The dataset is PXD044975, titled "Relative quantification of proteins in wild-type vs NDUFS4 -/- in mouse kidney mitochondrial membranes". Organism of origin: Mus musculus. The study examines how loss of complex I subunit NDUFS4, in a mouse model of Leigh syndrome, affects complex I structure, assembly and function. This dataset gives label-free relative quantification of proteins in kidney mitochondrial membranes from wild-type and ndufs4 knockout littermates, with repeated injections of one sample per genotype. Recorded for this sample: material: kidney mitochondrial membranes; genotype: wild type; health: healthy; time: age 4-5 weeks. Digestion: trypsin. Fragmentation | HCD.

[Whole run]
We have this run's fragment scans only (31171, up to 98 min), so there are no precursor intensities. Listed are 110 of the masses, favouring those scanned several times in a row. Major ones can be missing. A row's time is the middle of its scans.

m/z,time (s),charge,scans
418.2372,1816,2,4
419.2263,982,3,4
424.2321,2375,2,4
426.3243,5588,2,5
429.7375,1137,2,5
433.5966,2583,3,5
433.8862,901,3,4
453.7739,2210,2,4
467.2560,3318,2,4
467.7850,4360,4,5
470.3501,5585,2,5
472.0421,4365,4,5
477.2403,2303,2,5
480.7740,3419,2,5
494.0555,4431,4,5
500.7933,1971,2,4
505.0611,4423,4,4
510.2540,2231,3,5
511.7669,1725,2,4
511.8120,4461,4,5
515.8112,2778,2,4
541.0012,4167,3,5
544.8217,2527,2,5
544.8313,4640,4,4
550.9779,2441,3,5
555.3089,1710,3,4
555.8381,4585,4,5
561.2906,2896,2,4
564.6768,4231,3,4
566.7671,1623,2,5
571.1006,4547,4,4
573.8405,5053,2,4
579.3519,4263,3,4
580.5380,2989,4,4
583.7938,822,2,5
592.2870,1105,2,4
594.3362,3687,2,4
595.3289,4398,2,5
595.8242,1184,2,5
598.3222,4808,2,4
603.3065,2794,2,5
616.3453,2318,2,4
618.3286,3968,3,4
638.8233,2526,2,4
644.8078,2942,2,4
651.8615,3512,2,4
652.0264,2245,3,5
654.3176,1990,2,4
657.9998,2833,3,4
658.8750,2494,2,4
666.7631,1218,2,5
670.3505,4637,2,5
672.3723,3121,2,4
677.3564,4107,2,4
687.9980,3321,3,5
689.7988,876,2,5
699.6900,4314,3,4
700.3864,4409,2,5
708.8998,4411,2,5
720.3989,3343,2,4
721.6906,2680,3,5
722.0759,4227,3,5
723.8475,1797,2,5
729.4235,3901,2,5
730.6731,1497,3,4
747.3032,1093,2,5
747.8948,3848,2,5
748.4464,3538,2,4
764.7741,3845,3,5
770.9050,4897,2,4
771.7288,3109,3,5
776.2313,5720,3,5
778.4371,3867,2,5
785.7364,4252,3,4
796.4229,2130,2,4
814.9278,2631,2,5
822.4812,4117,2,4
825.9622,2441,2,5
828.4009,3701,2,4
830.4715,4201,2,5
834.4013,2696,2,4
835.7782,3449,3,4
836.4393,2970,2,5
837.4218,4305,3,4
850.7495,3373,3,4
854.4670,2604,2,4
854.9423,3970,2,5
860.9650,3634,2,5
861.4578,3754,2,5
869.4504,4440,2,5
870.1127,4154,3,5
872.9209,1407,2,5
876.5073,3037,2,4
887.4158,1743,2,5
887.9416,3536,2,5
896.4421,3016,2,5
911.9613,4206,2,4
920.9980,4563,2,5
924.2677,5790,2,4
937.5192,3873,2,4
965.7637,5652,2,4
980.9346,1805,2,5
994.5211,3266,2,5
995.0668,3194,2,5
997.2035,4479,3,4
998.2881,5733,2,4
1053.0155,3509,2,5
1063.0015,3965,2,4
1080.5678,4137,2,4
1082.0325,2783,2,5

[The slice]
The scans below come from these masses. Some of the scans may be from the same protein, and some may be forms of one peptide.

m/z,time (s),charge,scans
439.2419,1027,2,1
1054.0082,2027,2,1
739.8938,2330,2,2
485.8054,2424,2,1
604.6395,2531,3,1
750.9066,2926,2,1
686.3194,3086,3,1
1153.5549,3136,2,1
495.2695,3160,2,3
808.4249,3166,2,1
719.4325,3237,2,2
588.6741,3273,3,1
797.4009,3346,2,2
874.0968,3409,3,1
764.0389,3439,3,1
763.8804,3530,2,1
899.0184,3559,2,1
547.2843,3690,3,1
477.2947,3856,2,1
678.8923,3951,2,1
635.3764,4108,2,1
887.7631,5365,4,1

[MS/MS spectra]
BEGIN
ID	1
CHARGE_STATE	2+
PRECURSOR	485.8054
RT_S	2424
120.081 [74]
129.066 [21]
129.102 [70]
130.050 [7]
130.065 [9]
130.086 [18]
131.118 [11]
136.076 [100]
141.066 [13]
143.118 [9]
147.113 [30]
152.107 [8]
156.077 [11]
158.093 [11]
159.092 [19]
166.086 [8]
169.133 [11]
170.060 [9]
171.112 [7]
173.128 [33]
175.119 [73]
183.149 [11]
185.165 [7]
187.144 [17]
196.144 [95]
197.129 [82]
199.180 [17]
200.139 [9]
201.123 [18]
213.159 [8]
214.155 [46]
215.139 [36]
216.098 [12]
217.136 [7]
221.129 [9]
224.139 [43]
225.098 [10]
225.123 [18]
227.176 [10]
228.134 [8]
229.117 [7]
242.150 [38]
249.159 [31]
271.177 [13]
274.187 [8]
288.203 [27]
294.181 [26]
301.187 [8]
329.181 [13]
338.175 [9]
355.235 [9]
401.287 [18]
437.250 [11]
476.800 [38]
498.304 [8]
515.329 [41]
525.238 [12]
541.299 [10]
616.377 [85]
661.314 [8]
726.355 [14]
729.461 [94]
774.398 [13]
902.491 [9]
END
Fragment assignments: 158.093 -> y(1)-NH3; 175.119 -> y(1); 214.155 -> a(2); 224.139 -> b(2)-H2O; 225.123 -> b(2)-NH3; 242.150 -> b(2); 271.177 -> y(2)-NH3; 288.203 -> y(2); 329.181 -> internal-LTN; 355.235 -> b(3); 401.287 -> y(3); 476.800 -> precursor-H2O++; 498.304 -> y(4)-NH3; 515.329 -> y(4); 616.377 -> y(5); 729.461 -> y(6)
Best candidate: QLLTNILR (prob. 99%)
From: ATP-binding cassette sub-family C member 2 (Abcc2, Q8VI47)

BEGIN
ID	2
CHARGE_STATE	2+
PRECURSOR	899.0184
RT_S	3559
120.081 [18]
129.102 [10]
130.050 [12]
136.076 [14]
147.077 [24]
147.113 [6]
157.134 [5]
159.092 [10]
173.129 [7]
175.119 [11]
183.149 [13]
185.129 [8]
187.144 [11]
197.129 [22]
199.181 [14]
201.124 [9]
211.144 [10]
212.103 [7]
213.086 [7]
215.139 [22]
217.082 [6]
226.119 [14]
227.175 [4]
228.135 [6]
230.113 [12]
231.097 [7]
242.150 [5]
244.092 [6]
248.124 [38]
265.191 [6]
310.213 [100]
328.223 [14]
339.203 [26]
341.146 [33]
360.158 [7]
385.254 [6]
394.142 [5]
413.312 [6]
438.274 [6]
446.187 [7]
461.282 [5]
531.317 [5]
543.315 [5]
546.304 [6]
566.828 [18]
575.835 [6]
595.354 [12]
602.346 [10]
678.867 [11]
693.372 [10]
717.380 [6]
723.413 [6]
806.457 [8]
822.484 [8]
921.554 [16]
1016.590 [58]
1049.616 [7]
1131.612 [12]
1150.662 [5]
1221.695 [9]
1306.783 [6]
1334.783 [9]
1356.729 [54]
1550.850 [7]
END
Fragment assignments: 120.081 -> Imm-F; 175.119 -> y(1); 183.149 -> internal-IP-CO; 187.144 -> a(2); 197.129 -> b(2)-H2O; 199.181 -> internal-II-CO; 211.144 -> internal-IP; 213.086 -> internal-DP; 215.139 -> b(2); 226.119 -> internal-PQ; 227.175 -> internal-II; 228.135 -> internal-NL; 244.092 -> internal-QD; 310.213 -> b(3)-H2O; 328.223 -> b(3); 339.203 -> internal-IPQ; 341.146 -> internal-PQD; 546.304 -> y(5); 678.867 -> y(12)++; 693.372 -> y(6); 806.457 -> y(7); 1016.590 -> y(9); 1131.612 -> y(10); 1356.729 -> y(12)
Best candidate: LTIIPQDPILFSGNLR (prob. 99%)
From: ATP-binding cassette sub-family C member 2 (Abcc2, Q8VI47)

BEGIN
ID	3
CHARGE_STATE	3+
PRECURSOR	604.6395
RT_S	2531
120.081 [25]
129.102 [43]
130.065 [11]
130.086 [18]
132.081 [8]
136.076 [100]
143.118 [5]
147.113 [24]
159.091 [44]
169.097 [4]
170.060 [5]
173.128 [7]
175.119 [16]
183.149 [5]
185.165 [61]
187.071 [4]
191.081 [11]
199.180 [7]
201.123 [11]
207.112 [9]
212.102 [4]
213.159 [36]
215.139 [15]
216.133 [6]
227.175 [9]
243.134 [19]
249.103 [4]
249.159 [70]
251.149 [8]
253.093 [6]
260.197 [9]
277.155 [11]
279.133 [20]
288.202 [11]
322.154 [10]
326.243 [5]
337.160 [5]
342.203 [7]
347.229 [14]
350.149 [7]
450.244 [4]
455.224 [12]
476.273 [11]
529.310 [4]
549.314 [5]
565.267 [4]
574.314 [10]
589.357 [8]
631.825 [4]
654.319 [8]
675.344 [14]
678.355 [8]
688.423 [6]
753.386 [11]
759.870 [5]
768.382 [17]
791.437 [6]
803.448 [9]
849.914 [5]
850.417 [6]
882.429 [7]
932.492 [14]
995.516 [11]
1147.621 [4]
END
Fragment assignments: 129.102 -> y(1)-H2O; 130.086 -> y(1)-NH3; 136.076 -> Imm-Y; 147.113 -> y(1); 159.091 -> Imm-W; 173.128 -> internal-SI-CO; 185.165 -> internal-VI-CO; 201.123 -> internal-SI; 213.159 -> internal-VI; 215.139 -> internal-IE-CO; 216.133 -> internal-SK; 243.134 -> internal-IE; 249.159 -> a(2); 260.197 -> y(2); 277.155 -> b(2); 322.154 -> internal-YW-CO; 342.203 -> internal-VIE; 347.229 -> y(3); 350.149 -> internal-YW; 476.273 -> y(4); 574.314 -> y(10)++; 589.357 -> y(5); 631.825 -> y(11)++; 675.344 -> y(12)++; 688.423 -> y(6); 759.870 -> y(13)-NH3++; 768.382 -> y(13)++; 803.448 -> y(7); 849.914 -> y(14)++; 850.417 -> y(14)++ 13C; 932.492 -> y(8); 1147.621 -> y(10)
Best candidate: IYWSDSKEDVIESIK (prob. 99%)
From: Low-density lipoprotein receptor-related protein 2 (Lrp2, A2ARV4)

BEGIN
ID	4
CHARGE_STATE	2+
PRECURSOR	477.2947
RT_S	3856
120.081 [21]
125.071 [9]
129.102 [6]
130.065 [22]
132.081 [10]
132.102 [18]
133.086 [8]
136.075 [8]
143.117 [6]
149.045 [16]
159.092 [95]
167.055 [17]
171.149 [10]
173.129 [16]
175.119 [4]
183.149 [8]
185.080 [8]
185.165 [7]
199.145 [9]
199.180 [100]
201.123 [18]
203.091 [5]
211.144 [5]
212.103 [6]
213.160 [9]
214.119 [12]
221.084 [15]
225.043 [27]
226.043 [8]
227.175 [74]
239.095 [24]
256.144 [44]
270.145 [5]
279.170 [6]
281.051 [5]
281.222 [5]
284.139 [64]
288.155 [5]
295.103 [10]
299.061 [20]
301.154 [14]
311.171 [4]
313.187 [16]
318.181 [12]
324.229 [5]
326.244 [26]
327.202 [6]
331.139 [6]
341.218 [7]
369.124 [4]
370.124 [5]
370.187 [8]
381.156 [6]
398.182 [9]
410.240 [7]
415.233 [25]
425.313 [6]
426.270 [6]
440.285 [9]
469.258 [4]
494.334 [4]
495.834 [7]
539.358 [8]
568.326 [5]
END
Fragment assignments: 132.102 -> y(1); 159.092 -> Imm-W; 199.180 -> a(2); 227.175 -> b(2); 311.171 -> internal-VNP; 313.187 -> internal-VVN; 318.181 -> y(2); 326.244 -> b(3); 398.182 -> internal-NPW; 410.240 -> internal-VVNP; 415.233 -> y(3); 425.313 -> b(4); 426.270 -> internal-LVVN; 539.358 -> b(5)
Best candidate: LLVVNPWL (prob. 98%)
From: Low-density lipoprotein receptor-related protein 2 (Lrp2, A2ARV4)

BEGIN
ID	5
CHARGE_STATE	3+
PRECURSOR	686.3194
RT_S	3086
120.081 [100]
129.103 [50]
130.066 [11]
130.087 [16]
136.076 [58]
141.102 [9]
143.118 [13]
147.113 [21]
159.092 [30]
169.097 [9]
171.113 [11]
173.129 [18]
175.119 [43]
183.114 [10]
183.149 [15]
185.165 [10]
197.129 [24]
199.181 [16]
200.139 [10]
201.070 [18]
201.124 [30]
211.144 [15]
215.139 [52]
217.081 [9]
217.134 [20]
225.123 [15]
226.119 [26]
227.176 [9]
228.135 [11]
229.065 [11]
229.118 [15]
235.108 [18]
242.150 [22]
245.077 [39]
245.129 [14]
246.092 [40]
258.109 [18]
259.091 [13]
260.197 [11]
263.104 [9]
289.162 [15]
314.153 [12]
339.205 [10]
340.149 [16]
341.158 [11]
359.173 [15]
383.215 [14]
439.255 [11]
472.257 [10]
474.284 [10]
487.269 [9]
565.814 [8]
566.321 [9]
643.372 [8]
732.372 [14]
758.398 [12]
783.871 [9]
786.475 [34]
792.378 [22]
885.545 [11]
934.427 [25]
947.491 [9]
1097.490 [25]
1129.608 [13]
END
Fragment assignments: 120.081 -> Imm-F; 136.076 -> Imm-Y; 159.092 -> Imm-W; 175.119 -> y(1); 229.065 -> b(2)-NH3; 246.092 -> b(2); 359.173 -> b(3); 474.284 -> y(3); 487.269 -> internal-PFNK; 732.372 -> y(5); 783.871 -> y(12)-NH3++; 792.378 -> y(12)++; 934.427 -> y(7); 1097.490 -> y(8)
Best candidate: MNLDPFNKYSDEEIWR (prob. 99%)
From: ATP-binding cassette sub-family C member 2 (Abcc2, Q8VI47)

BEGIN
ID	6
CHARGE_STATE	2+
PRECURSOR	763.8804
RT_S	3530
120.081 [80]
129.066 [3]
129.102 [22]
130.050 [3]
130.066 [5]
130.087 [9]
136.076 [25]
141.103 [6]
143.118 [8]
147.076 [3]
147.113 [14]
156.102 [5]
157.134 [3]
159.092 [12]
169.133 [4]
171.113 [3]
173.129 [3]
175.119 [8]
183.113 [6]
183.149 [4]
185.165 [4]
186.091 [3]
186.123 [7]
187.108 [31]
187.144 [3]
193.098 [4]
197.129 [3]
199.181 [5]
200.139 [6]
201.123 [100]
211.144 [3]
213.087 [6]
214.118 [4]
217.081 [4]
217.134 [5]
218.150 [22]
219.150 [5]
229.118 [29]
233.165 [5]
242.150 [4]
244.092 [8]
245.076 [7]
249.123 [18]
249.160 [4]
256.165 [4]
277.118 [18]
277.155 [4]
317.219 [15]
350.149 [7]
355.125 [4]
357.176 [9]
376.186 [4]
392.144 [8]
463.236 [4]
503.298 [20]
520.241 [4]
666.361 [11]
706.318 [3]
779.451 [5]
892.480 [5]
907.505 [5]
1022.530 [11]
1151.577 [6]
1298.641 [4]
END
Fragment assignments: 120.081 -> Imm-F; 129.102 -> y(1)-H2O; 130.087 -> y(1)-NH3; 136.076 -> Imm-Y; 143.118 -> internal-VA-CO; 147.113 -> y(1); 159.092 -> Imm-W; 171.113 -> internal-VA; 200.139 -> y(2)-H2O; 201.123 -> a(2); 217.081 -> internal-ED-CO; 218.150 -> y(2); 229.118 -> b(2); 242.150 -> internal-QL; 244.092 -> internal-DQ; 245.076 -> internal-ED; 249.123 -> internal-FE-CO; 249.160 -> internal-LY-CO; 277.118 -> internal-FE; 277.155 -> internal-LY; 317.219 -> y(3); 350.149 -> internal-YW; 357.176 -> internal-DQL; 376.186 -> b(3); 392.144 -> internal-FED; 463.236 -> internal-LYW; 503.298 -> y(4); 520.241 -> internal-DQLY; 666.361 -> y(5); 779.451 -> y(6); 907.505 -> y(7); 1022.530 -> y(8); 1151.577 -> y(9); 1298.641 -> y(10)
Best candidate: DIFEDQLYWVAK (prob. 99%)
From: Low-density lipoprotein receptor-related protein 2 (Lrp2, A2ARV4)

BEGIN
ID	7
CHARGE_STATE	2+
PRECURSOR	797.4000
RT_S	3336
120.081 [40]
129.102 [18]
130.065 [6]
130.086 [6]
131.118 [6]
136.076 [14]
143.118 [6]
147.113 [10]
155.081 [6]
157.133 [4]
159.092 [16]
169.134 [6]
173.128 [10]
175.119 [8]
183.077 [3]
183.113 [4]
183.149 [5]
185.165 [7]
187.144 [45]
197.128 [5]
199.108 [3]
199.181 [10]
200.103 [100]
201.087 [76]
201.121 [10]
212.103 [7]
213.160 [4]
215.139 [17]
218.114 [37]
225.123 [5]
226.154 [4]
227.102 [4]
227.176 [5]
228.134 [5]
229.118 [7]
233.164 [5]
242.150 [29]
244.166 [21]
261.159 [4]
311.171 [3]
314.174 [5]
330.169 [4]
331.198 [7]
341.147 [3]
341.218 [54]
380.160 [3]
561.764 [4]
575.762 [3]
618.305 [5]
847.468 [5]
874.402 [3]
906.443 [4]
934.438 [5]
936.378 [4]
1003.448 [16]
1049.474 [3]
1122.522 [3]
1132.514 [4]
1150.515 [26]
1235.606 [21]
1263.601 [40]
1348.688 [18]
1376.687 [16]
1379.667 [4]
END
Fragment assignments: 120.081 -> Imm-F; 159.092 -> Imm-W; 187.144 -> a(2); 197.128 -> b(2)-H2O; 199.181 -> internal-LI-CO; 200.103 -> y(2)-H2O; 201.087 -> y(2)-NH3; 215.139 -> b(2); 218.114 -> y(2); 227.176 -> internal-LI; 229.118 -> internal-LD; 233.164 -> internal-FL-CO; 242.150 -> internal-IQ; 261.159 -> internal-FL; 314.174 -> y(3)-NH3; 330.169 -> b(3); 331.198 -> y(3); 575.762 -> b(9)++; 874.402 -> b(7); 1003.448 -> b(8); 1122.522 -> a(9); 1132.514 -> b(9)-H2O; 1150.515 -> b(9); 1235.606 -> a(10); 1263.601 -> b(10); 1348.688 -> a(11); 1376.687 -> b(11); 1379.667 -> y(11)
Best candidate: TLDSWRDEFLIQA (prob. 99%)
From: Ras-related protein Rab-7a (Rab7a, P51150)

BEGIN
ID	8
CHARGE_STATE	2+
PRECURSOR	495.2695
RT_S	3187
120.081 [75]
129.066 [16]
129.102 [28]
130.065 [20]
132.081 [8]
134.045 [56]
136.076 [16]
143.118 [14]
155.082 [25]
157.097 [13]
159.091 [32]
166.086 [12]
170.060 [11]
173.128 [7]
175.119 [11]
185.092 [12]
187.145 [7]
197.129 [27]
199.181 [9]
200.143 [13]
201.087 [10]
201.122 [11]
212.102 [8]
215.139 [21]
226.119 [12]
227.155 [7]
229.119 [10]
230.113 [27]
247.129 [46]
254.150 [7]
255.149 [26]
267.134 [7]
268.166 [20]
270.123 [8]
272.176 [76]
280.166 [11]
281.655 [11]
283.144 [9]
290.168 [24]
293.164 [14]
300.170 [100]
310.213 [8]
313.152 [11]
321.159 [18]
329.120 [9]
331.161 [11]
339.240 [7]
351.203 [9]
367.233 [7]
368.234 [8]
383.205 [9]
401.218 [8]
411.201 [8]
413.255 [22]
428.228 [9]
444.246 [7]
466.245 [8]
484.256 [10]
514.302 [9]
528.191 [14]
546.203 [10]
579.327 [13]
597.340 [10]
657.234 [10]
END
Fragment assignments: 134.045 -> y(1); 159.091 -> Imm-W; 229.119 -> y(2)-H2O; 247.129 -> y(2); 272.176 -> a(2); 300.170 -> b(2); 313.152 -> internal-TTQ-H2O; 331.161 -> internal-TTQ; 413.255 -> b(3); 444.246 -> internal-ITTQ; 514.302 -> b(4); 597.340 -> b(5)-H2O
Best candidate: WLITTQLD (prob. 98%)
From: Low-density lipoprotein receptor-related protein 2 (Lrp2, A2ARV4)

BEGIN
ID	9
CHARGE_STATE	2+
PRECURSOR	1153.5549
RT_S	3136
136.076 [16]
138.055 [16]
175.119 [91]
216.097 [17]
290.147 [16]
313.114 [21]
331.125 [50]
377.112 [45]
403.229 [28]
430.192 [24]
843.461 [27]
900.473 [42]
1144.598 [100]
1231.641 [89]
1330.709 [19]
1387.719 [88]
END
Fragment assignments: 175.119 -> y(1); 216.097 -> b(3); 290.147 -> y(2); 313.114 -> b(4)-H2O; 331.125 -> b(4); 377.112 -> internal-NM(+15.99)D; 403.229 -> y(3); 430.192 -> b(5); 843.461 -> y(7); 900.473 -> y(8); 1144.598 -> y(10); 1231.641 -> y(11); 1330.709 -> y(12); 1387.719 -> y(13)
Best candidate: SGADVNM(+15.99)DIGVSPFGPETIIDR (prob. 99%)
From: Low-density lipoprotein receptor-related protein 2 (Lrp2, A2ARV4)

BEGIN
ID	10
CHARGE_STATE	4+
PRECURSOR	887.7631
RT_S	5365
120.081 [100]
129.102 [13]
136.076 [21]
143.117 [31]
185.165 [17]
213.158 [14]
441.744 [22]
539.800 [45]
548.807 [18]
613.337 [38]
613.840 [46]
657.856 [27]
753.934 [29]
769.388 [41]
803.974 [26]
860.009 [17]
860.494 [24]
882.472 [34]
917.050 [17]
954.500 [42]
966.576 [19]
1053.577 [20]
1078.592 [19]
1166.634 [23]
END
Fragment assignments: 120.081 -> Imm-F; 129.102 -> y(1)-H2O; 136.076 -> Imm-Y; 143.117 -> a(2); 185.165 -> internal-VI-CO; 213.158 -> internal-VI; 753.934 -> y(13)++; 860.009 -> y(15)++; 954.500 -> y(7); 1053.577 -> y(8); 1166.634 -> y(9)
Best candidate: GIPPGTTMALLLTFAMVIIVGALVLVGFFHYRK isolated at M+2 (prob. 60%)
From: Low-density lipoprotein receptor-related protein 2 (Lrp2, A2ARV4), if the peptide is right

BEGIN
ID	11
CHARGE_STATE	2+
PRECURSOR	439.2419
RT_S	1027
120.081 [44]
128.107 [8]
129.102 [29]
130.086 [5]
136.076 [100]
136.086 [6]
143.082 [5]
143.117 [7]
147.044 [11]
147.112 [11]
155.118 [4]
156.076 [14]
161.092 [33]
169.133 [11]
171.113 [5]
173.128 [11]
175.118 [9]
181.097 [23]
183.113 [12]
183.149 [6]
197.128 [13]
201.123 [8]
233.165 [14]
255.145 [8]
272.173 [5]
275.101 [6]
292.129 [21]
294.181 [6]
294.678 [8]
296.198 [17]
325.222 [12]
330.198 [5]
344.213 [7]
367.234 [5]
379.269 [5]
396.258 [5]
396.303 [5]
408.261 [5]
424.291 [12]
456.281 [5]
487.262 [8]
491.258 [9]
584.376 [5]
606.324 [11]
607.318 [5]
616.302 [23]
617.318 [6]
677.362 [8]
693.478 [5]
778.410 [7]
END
Fragment assignments: 120.081 -> Imm-F; 129.102 -> y(1)-H2O; 130.086 -> y(1)-NH3; 147.112 -> y(1); 173.128 -> a(2); 183.113 -> b(2)-H2O; 201.123 -> b(2); 294.181 -> y(2); 491.258 -> y(4)-H2O; 606.324 -> y(5); 677.362 -> y(6); 778.410 -> y(7)
Best candidate: VTAPNTFK (prob. 99%)
From: Ras-related protein Rab-7a (Rab7a, P51150)

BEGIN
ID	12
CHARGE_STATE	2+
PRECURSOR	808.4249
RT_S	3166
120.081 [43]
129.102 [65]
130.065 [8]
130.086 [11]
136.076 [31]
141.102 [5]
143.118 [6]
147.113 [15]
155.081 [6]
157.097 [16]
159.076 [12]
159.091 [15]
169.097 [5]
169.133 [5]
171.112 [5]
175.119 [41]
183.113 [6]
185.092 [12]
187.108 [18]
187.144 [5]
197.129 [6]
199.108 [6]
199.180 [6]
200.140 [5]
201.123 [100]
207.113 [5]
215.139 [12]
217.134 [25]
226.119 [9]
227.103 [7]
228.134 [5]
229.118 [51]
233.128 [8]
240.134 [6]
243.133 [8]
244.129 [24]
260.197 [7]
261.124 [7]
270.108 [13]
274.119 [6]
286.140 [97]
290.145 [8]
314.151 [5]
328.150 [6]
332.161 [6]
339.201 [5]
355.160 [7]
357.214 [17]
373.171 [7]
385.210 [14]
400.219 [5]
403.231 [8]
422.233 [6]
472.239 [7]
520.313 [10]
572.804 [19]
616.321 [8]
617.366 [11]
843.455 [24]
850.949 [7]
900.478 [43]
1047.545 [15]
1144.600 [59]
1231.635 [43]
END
Compared with scan 9, the neutral mass is about 690.26 Da lighter. Shared peaks include that scan's y(1), y(2), y(3), y(7), y(8), y(10) and y(11).
Fragment assignments: 120.081 -> Imm-F; 129.102 -> internal-GV-CO; 143.118 -> internal-IG-CO; 155.081 -> internal-GP; 157.097 -> internal-GV; 169.097 -> internal-VS-H2O; 171.112 -> internal-IG; 175.119 -> y(1); 185.092 -> internal-SP; 187.108 -> internal-VS; 187.144 -> internal-TI-CO; 197.129 -> internal-TI-H2O; 199.108 -> internal-PE-CO; 201.123 -> a(2); 215.139 -> internal-TI; 226.119 -> internal-GVS-H2O; 227.103 -> internal-PE; 229.118 -> b(2); 244.129 -> internal-GVS; 286.140 -> b(3); 290.145 -> y(2); 314.151 -> internal-SPF-H2O; 328.150 -> internal-PET; 332.161 -> internal-SPF; 357.214 -> a(4); 385.210 -> b(4); 403.231 -> y(3); 422.233 -> y(7)++; 472.239 -> b(5); 572.804 -> y(10)++; 616.321 -> y(11)++; 617.366 -> y(5); 843.455 -> y(7); 900.478 -> y(8); 1047.545 -> y(9); 1144.600 -> y(10); 1231.635 -> y(11)
Best candidate: DIGVSPFGPETIIDR (prob. 90%)
From: Low-density lipoprotein receptor-related protein 2 (Lrp2, A2ARV4)

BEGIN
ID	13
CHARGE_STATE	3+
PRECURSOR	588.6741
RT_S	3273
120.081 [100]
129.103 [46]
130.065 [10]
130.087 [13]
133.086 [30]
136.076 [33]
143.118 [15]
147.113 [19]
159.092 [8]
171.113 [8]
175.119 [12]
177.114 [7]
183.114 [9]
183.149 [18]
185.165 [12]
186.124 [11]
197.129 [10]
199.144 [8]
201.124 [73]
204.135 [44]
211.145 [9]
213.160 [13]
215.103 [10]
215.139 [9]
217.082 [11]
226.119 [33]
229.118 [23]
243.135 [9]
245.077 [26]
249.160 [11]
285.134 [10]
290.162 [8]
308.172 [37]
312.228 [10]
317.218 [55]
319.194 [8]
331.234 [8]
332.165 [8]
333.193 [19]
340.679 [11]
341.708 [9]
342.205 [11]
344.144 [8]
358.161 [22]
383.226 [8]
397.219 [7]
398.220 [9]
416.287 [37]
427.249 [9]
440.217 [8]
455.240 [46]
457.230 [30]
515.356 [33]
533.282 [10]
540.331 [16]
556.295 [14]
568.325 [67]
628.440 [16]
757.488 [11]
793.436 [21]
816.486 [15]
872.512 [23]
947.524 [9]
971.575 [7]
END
Fragment assignments: 120.081 -> Imm-F; 129.103 -> y(1)-H2O; 130.087 -> y(1)-NH3; 143.118 -> a(2); 147.113 -> y(1); 171.113 -> b(2); 183.149 -> internal-LP-CO; 185.165 -> internal-IV-CO; 186.124 -> y(2)-H2O; 199.144 -> internal-VV; 204.135 -> y(2); 211.145 -> internal-LP; 213.160 -> internal-IV; 215.103 -> internal-VD; 215.139 -> internal-EI-CO; 217.082 -> internal-DE-CO; 226.119 -> internal-PQ; 243.135 -> internal-EI; 245.077 -> internal-DE; 285.134 -> internal-HF; 290.162 -> b(3)-H2O; 308.172 -> b(3); 312.228 -> internal-IVV; 317.218 -> y(3); 333.193 -> b(6)++; 342.205 -> internal-EIV; 344.144 -> internal-VDE; 358.161 -> internal-DEI; 397.219 -> b(7)++; 398.220 -> internal-IHF; 416.287 -> y(4); 427.249 -> a(4); 440.217 -> internal-PQVD; 455.240 -> b(4); 457.230 -> internal-VDEI; 515.356 -> y(5); 540.331 -> a(5); 568.325 -> b(5); 628.440 -> y(6); 757.488 -> y(7); 793.436 -> b(7); 872.512 -> y(8); 971.575 -> y(9)
Best candidate: GIHFLPQVDEIVVLGK (prob. 99%)
From: ATP-binding cassette sub-family C member 2 (Abcc2, Q8VI47)

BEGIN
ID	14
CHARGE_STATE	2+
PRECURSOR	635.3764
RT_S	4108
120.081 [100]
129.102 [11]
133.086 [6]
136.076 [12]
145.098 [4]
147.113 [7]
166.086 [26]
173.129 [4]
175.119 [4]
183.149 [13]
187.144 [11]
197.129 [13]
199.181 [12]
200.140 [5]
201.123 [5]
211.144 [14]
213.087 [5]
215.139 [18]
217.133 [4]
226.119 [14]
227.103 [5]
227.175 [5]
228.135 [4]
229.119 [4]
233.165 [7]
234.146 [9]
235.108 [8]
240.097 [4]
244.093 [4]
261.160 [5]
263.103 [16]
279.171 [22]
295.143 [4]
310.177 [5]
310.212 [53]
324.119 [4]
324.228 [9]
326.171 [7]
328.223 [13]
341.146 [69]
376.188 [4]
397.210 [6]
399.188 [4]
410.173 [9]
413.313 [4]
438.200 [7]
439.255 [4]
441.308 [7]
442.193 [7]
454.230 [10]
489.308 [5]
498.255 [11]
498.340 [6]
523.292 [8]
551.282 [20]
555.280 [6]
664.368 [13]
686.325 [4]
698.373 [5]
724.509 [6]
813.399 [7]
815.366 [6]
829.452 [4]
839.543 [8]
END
Relative to scan 2, this peptide measures about 527.28 Da lighter. Recurring here: scan 2's b(2) and b(3). Moved by the same mass: scan 2's y(6) to 166.086 (y(1) here), y(7) to 279.171 (y(2) here), y(9) to 489.308 (y(4) here), y(12) to 829.452 (y(7) here).
Fragment assignments: 120.081 -> Imm-F; 166.086 -> y(1); 187.144 -> a(2); 197.129 -> b(2)-H2O; 215.139 -> b(2); 261.160 -> y(2)-H2O; 279.171 -> y(2); 310.212 -> b(3)-H2O; 324.228 -> internal-IIP; 326.171 -> internal-DPI; 328.223 -> b(3); 341.146 -> internal-PQD; 413.313 -> a(4); 438.200 -> internal-PQDP; 439.255 -> internal-DPIL; 441.308 -> b(4); 454.230 -> internal-IPQD; 489.308 -> y(4); 551.282 -> internal-PQDPI; 664.368 -> internal-PQDPIL; 829.452 -> y(7)
Best candidate: LTIIPQDPILF (prob. 99%)
From: ATP-binding cassette sub-family C member 2 (Abcc2, Q8VI47) (or a close relative)

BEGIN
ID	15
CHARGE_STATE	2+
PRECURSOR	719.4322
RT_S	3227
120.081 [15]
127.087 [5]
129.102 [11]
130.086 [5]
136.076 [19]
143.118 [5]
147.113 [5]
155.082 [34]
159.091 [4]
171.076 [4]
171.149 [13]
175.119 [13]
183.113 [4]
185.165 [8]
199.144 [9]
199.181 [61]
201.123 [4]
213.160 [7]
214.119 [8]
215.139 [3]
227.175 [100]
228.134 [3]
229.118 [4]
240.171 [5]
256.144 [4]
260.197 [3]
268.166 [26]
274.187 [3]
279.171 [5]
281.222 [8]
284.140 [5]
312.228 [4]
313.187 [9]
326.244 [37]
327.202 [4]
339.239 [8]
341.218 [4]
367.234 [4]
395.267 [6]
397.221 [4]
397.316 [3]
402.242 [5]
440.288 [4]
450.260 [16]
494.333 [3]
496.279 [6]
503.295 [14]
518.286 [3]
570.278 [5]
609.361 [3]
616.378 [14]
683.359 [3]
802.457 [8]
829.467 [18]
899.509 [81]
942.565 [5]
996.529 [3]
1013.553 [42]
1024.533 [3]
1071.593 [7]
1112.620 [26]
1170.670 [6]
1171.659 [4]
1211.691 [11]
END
Compared with scan 4, the neutral mass is about 484.27 Da heavier. Shared peaks include scan 4's b(2) and b(3). Shifted by that mass: that scan's y(1) to 616.378 (y(5) here), y(2) to 802.457 (y(6) here), y(3) to 899.509 (y(7) here).
Fragment assignments: 159.091 -> Imm-W; 171.149 -> internal-VV-CO; 175.119 -> y(1); 185.165 -> internal-LV-CO; 199.144 -> internal-VV; 199.181 -> a(2); 213.160 -> internal-LV; 214.119 -> internal-VN; 215.139 -> internal-LT; 227.175 -> b(2); 228.134 -> internal-QV; 256.144 -> internal-PW-CO; 274.187 -> y(2); 284.140 -> internal-PW; 312.228 -> internal-LVV; 313.187 -> internal-VVN; 326.244 -> b(3); 397.221 -> internal-PWL; 402.242 -> y(3); 450.260 -> y(7)++; 503.295 -> y(4); 616.378 -> y(5); 802.457 -> y(6); 899.509 -> y(7); 996.529 -> y(8)-NH3; 1013.553 -> y(8); 1112.620 -> y(9); 1211.691 -> y(10)
Best candidate: LLVVNPWLTQVR (prob. 99%)
From: Low-density lipoprotein receptor-related protein 2 (Lrp2, A2ARV4)

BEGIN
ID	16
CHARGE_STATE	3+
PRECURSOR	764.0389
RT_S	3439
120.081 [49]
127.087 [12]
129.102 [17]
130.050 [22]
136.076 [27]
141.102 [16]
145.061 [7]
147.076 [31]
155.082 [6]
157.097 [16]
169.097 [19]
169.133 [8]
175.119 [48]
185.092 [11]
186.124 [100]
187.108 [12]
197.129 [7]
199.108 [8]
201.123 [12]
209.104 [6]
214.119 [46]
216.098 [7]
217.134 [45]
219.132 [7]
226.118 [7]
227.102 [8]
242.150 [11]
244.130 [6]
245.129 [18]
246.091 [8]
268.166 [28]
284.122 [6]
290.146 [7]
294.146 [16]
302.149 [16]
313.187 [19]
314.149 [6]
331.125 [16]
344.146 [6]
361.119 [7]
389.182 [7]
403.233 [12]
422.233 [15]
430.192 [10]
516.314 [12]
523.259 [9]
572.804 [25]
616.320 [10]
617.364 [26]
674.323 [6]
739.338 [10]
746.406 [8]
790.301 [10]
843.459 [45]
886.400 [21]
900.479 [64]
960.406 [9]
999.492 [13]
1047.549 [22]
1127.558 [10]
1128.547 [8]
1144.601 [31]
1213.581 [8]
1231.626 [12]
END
Against scan 9, this peptide measures about 16.00 Da lighter. Recurring here: scan 9's b(5), y(1), y(2), y(3), y(7), y(8), y(10) and y(11).
Fragment assignments: 120.081 -> Imm-F; 127.087 -> internal-GP-CO; 129.102 -> internal-GV-CO; 145.061 -> b(2); 155.082 -> internal-GP; 157.097 -> internal-GV; 169.097 -> internal-VS-H2O; 175.119 -> y(1); 185.092 -> internal-SP; 186.124 -> internal-VN-CO; 187.108 -> internal-VS; 199.108 -> internal-PE-CO; 214.119 -> internal-VN; 216.098 -> b(3); 217.134 -> internal-PF-CO; 226.118 -> internal-GVS-H2O; 227.102 -> internal-PE; 244.130 -> internal-GVS; 245.129 -> internal-PF; 246.091 -> internal-NM; 284.122 -> internal-GPE; 290.146 -> y(2); 302.149 -> internal-PFG; 331.125 -> b(4); 361.119 -> internal-NMD; 389.182 -> internal-SPFG; 403.233 -> y(3); 422.233 -> y(7)++; 430.192 -> b(5); 516.314 -> y(4); 572.804 -> y(10)++; 616.320 -> y(11)++; 617.364 -> y(5); 746.406 -> y(6); 790.301 -> b(8); 843.459 -> y(7); 900.479 -> y(8); 960.406 -> b(10); 1047.549 -> y(9); 1144.601 -> y(10); 1231.626 -> y(11)
Best candidate: SGADVNMDIGVSPFGPETIIDR (prob. 99%)
From: Low-density lipoprotein receptor-related protein 2 (Lrp2, A2ARV4)

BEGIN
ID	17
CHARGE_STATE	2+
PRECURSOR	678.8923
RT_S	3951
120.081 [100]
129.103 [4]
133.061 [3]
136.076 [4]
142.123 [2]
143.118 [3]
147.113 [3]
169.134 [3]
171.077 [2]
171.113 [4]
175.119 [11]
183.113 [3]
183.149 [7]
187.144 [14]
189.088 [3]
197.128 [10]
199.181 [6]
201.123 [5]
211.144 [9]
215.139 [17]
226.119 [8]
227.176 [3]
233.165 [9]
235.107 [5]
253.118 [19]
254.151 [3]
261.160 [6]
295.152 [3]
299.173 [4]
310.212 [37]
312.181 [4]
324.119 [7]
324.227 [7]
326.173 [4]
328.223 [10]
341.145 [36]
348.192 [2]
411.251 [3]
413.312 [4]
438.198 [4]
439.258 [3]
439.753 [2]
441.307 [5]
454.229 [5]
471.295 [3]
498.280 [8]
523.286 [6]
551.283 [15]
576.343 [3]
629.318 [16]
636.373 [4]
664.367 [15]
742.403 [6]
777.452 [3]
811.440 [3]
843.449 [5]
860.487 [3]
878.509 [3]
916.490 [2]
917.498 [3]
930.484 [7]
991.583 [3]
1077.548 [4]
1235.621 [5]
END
Against scan 14, the neutral mass is about 87.03 Da heavier. Recurring here: scan 14's b(2), b(3) and b(4). Moved by the same mass: scan 14's y(1) to 253.118 (y(2) here), y(4) to 576.343 (y(5) here).
Fragment assignments: 120.081 -> Imm-F; 183.149 -> internal-IP-CO; 187.144 -> a(2); 197.128 -> b(2)-H2O; 199.181 -> internal-II-CO; 211.144 -> internal-IP; 215.139 -> b(2); 226.119 -> internal-PQ; 227.176 -> internal-II; 233.165 -> internal-LF-CO; 235.107 -> y(2)-H2O; 253.118 -> y(2); 261.160 -> internal-LF; 310.212 -> b(3)-H2O; 324.227 -> internal-IIP; 326.173 -> internal-DPI; 328.223 -> b(3); 341.145 -> internal-PQD; 348.192 -> y(3)-H2O; 413.312 -> a(4); 438.198 -> internal-PQDP; 439.258 -> internal-DPIL; 441.307 -> b(4); 454.229 -> internal-IPQD; 471.295 -> internal-PILF; 551.283 -> internal-PQDPI; 576.343 -> y(5); 664.367 -> internal-PQDPIL; 860.487 -> b(8)-H2O; 991.583 -> b(9)
Best candidate: LTIIPQDPILFS (prob. 99%)
From: ATP-binding cassette sub-family C member 2 (Abcc2, Q8VI47) (or a close relative)

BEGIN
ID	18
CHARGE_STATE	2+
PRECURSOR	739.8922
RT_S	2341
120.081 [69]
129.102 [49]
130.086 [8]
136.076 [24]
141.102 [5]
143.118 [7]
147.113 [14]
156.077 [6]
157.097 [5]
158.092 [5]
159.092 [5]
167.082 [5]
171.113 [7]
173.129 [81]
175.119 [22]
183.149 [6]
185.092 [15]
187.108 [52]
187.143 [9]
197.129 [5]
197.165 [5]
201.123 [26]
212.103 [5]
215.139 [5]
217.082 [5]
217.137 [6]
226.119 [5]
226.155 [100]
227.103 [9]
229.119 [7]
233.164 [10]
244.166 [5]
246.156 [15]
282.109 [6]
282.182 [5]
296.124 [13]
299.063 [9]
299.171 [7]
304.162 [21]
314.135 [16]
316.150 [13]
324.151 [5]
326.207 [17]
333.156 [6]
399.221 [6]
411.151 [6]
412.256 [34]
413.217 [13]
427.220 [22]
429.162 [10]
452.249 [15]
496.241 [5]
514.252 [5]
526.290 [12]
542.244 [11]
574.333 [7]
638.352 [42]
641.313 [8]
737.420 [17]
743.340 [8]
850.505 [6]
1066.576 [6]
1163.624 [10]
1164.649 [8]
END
Fragment assignments: 173.129 -> a(2); 187.108 -> y(2); 201.123 -> b(2); 296.124 -> internal-PSE-H2O; 314.135 -> internal-PSE; 316.150 -> b(3); 412.256 -> y(4); 427.220 -> internal-PSEI; 429.162 -> internal-DPSE; 452.249 -> internal-PEPK; 526.290 -> internal-PSEIV; 638.352 -> y(6); 737.420 -> y(7); 850.505 -> y(8); 1066.576 -> y(10); 1163.624 -> y(11)
Best candidate: SIDPSEIVPEPKPA (prob. 99%)
From: Low-density lipoprotein receptor-related protein 2 (Lrp2, A2ARV4)

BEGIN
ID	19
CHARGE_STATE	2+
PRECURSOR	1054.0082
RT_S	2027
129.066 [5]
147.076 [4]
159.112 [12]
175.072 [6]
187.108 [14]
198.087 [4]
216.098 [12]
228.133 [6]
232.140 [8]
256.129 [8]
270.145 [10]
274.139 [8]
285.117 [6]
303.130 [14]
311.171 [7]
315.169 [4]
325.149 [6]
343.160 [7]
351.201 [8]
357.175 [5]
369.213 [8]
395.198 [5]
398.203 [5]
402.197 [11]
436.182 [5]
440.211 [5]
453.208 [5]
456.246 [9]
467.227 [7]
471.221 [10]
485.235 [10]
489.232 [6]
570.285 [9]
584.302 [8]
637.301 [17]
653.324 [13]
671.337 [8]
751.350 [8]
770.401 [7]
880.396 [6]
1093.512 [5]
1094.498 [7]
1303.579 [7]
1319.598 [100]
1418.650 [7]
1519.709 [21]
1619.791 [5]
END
Fragment assignments: 147.076 -> internal-SS-CO; 159.112 -> a(2); 175.072 -> internal-SS; 187.108 -> b(2); 198.087 -> internal-SQ-H2O; 216.098 -> internal-SQ; 228.133 -> internal-QV; 232.140 -> y(2); 256.129 -> b(3)-H2O; 274.139 -> b(3); 285.117 -> internal-SSQ-H2O; 303.130 -> internal-SSQ; 343.160 -> b(4)-H2O; 395.198 -> y(3); 402.197 -> internal-VSSQ; 440.211 -> internal-VPEN; 471.221 -> b(5)-H2O; 489.232 -> b(5); 570.285 -> b(6)-H2O; 637.301 -> y(5); 671.337 -> b(7)-H2O; 751.350 -> y(6); 770.401 -> b(8)-H2O; 880.396 -> y(7); 1093.512 -> y(9); 1319.598 -> y(11); 1418.650 -> y(12); 1519.709 -> y(13)
Best candidate: SVSSQVTVPENVENQNYGR (prob. 99%)
From: Low-density lipoprotein receptor-related protein 2 (Lrp2, A2ARV4)

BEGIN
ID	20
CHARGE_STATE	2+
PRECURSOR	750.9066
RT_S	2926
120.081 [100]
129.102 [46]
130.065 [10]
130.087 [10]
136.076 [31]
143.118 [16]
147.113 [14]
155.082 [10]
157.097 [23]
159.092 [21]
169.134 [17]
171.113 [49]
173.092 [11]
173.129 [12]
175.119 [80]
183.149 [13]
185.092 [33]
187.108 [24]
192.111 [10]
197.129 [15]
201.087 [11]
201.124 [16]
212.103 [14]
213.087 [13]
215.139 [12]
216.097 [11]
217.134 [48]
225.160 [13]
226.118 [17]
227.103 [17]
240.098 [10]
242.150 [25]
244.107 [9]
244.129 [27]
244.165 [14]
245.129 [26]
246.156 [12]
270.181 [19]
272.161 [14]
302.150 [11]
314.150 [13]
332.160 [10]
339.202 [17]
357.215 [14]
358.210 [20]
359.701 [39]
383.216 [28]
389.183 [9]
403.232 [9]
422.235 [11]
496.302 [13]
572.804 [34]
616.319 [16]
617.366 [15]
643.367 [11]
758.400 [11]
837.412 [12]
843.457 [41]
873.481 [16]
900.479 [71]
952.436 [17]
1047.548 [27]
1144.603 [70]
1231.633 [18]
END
Compared with scan 12, the neutral mass is about 115.04 Da lighter. The peaks in common include scan 12's y(7), y(7)++, y(8), y(9), y(10), y(10)++, y(11) and y(11)++. Moved by the same mass: scan 12's b(4) to 270.181 (b(3) here).
Fragment assignments: 120.081 -> Imm-F; 129.102 -> internal-GV-CO; 143.118 -> a(2); 155.082 -> internal-GP; 157.097 -> internal-GV; 171.113 -> b(2); 175.119 -> y(1); 185.092 -> internal-SP; 187.108 -> internal-VS; 197.129 -> internal-TI-H2O; 215.139 -> internal-TI; 217.134 -> internal-PF-CO; 226.118 -> internal-GVS-H2O; 227.103 -> internal-PE; 244.129 -> internal-GVS; 245.129 -> internal-PF; 270.181 -> b(3); 302.150 -> internal-PFG; 314.150 -> internal-SPF-H2O; 332.160 -> internal-SPF; 339.202 -> b(4)-H2O; 357.215 -> b(4); 389.183 -> internal-SPFG; 403.232 -> y(3); 422.235 -> y(7)++; 572.804 -> y(10)++; 616.319 -> y(11)++; 617.366 -> y(5); 843.457 -> y(7); 900.479 -> y(8); 1047.548 -> y(9); 1144.603 -> y(10); 1231.633 -> y(11)
Best candidate: IGVSPFGPETIIDR (prob. 99%)
From: Low-density lipoprotein receptor-related protein 2 (Lrp2, A2ARV4)

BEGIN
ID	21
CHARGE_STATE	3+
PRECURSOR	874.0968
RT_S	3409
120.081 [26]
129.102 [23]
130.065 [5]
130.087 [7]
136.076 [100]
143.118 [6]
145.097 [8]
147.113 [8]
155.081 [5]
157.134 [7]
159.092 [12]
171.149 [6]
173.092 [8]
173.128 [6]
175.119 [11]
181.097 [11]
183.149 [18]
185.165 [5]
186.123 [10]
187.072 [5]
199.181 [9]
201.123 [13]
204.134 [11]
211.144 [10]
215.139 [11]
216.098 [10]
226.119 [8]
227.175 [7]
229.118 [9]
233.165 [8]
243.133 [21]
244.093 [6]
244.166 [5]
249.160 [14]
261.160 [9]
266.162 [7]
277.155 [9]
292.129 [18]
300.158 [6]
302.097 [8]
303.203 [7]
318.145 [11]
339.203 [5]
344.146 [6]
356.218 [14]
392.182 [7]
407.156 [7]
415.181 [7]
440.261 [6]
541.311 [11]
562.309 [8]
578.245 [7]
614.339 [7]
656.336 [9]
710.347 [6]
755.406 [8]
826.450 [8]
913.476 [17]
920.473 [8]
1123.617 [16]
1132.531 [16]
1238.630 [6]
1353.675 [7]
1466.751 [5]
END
Fragment assignments: 129.102 -> y(1)-H2O; 130.087 -> y(1)-NH3; 136.076 -> Imm-Y; 145.097 -> a(2); 147.113 -> y(1); 155.081 -> b(2)-H2O; 173.092 -> b(2); 186.123 -> y(2)-H2O; 204.134 -> y(2); 300.158 -> internal-ADI; 302.097 -> internal-DAD; 303.203 -> y(3); 318.145 -> b(3)-H2O; 344.146 -> internal-LDD; 392.182 -> internal-DIY; 407.156 -> internal-YQD; 415.181 -> internal-DADI; 440.261 -> y(4); 541.311 -> y(5); 562.309 -> y(11)++; 656.336 -> y(6); 755.406 -> y(7); 826.450 -> y(8); 913.476 -> y(9); 1123.617 -> y(11); 1238.630 -> y(12); 1353.675 -> y(13); 1466.751 -> y(14)
Best candidate: ATYQDADIYILDDPLSAVDTHVGK (prob. 99%)
From: ATP-binding cassette sub-family C member 2 (Abcc2, Q8VI47)

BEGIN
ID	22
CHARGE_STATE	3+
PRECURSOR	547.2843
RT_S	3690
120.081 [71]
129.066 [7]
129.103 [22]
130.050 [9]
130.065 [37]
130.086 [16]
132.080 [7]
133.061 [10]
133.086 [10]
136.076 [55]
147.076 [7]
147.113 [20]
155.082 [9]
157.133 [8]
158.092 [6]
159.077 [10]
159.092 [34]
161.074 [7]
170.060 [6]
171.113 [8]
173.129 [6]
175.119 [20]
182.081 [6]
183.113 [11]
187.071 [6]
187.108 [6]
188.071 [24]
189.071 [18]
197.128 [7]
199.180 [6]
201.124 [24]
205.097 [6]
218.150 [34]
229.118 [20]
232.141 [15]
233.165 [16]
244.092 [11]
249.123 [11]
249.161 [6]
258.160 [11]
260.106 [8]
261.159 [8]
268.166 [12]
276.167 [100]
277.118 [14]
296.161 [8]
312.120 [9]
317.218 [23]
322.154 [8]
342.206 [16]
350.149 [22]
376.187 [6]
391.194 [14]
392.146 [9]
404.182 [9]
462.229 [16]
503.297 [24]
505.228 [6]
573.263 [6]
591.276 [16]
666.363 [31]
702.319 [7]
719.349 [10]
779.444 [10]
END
Compared with scan 6, this peptide measures about 113.08 Da heavier. Recurring here: that scan's y(1), y(2), y(3), y(4), y(5) and y(6). Shifted by that mass: that scan's b(2) to 342.206 (b(3) here).
Fragment assignments: 120.081 -> Imm-F; 129.103 -> y(1)-H2O; 130.086 -> y(1)-NH3; 136.076 -> Imm-Y; 147.113 -> y(1); 159.092 -> Imm-W; 201.124 -> a(2); 218.150 -> y(2); 229.118 -> b(2); 317.218 -> y(3); 342.206 -> b(3); 376.187 -> internal-DIF; 392.146 -> internal-FED; 503.297 -> y(4); 505.228 -> internal-DIFE; 666.363 -> y(5); 779.444 -> y(6)
Best candidate: LDIFEDQLYWVAK (prob. 99%)
From: Low-density lipoprotein receptor-related protein 2 (Lrp2, A2ARV4)

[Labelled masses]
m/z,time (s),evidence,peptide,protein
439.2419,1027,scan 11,VTAPNTFK,Rab7a
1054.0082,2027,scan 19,SVSSQVTVPENVENQNYGR,Lrp2
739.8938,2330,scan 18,SIDPSEIVPEPKPA,Lrp2
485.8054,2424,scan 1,QLLTNILR,Abcc2
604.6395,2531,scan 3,IYWSDSKEDVIESIK,Lrp2
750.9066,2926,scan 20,IGVSPFGPETIIDR,Lrp2
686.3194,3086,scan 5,MNLDPFNKYSDEEIWR,Abcc2
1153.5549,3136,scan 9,SGADVNM(+15.99)DIGVSPFGPETIIDR,Lrp2
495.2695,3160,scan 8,WLITTQLD,Lrp2
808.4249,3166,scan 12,DIGVSPFGPETIIDR,Lrp2
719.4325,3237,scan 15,LLVVNPWLTQVR,Lrp2
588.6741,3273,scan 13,GIHFLPQVDEIVVLGK,Abcc2
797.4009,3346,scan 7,TLDSWRDEFLIQA,Rab7a
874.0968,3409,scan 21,ATYQDADIYILDDPLSAVDTHVGK,Abcc2
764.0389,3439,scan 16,SGADVNMDIGVSPFGPETIIDR,Lrp2
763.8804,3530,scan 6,DIFEDQLYWVAK,Lrp2
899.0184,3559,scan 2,LTIIPQDPILFSGNLR,Abcc2
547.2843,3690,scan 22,LDIFEDQLYWVAK,Lrp2
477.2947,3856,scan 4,LLVVNPWL,Lrp2
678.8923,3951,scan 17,LTIIPQDPILFS,Abcc2 (or a close relative)
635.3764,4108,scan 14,LTIIPQDPILF,Abcc2 (or a close relative)
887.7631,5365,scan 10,GIPPGTTMALLLTFAMVIIVGALVLVGFFHYRK isolated at M+2 (uncertain),"Lrp2, if the peptide is right"

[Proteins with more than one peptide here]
- Scans 1, 2, 5, 13, 14, 17 and 21: 7 peptides of ATP-binding cassette sub-family C member 2 (Abcc2, Q8VI47). These scans cover residues 772-795, 819-834, 1057-1064 and 1375-1406 of its 1543 residues. 2 of the peptides could also come from a close relative.
- Scans 3, 4, 6, 8, 9, 12, 15, 16, 18, 19, 20 and 22: 11 peptides of Low-density lipoprotein receptor-related protein 2 (Lrp2, A2ARV4). These scans cover residues 4180-4187, 4246-4260, 4279-4291, 4310-4321, 4482-4503 and 4544-4576 of its 4660 residues. Scan 10 may belong here too.
- Scans 7 and 11: 2 peptides of Ras-related protein Rab-7a (Rab7a, P51150). These scans cover residues 90-110 of its 207 residues.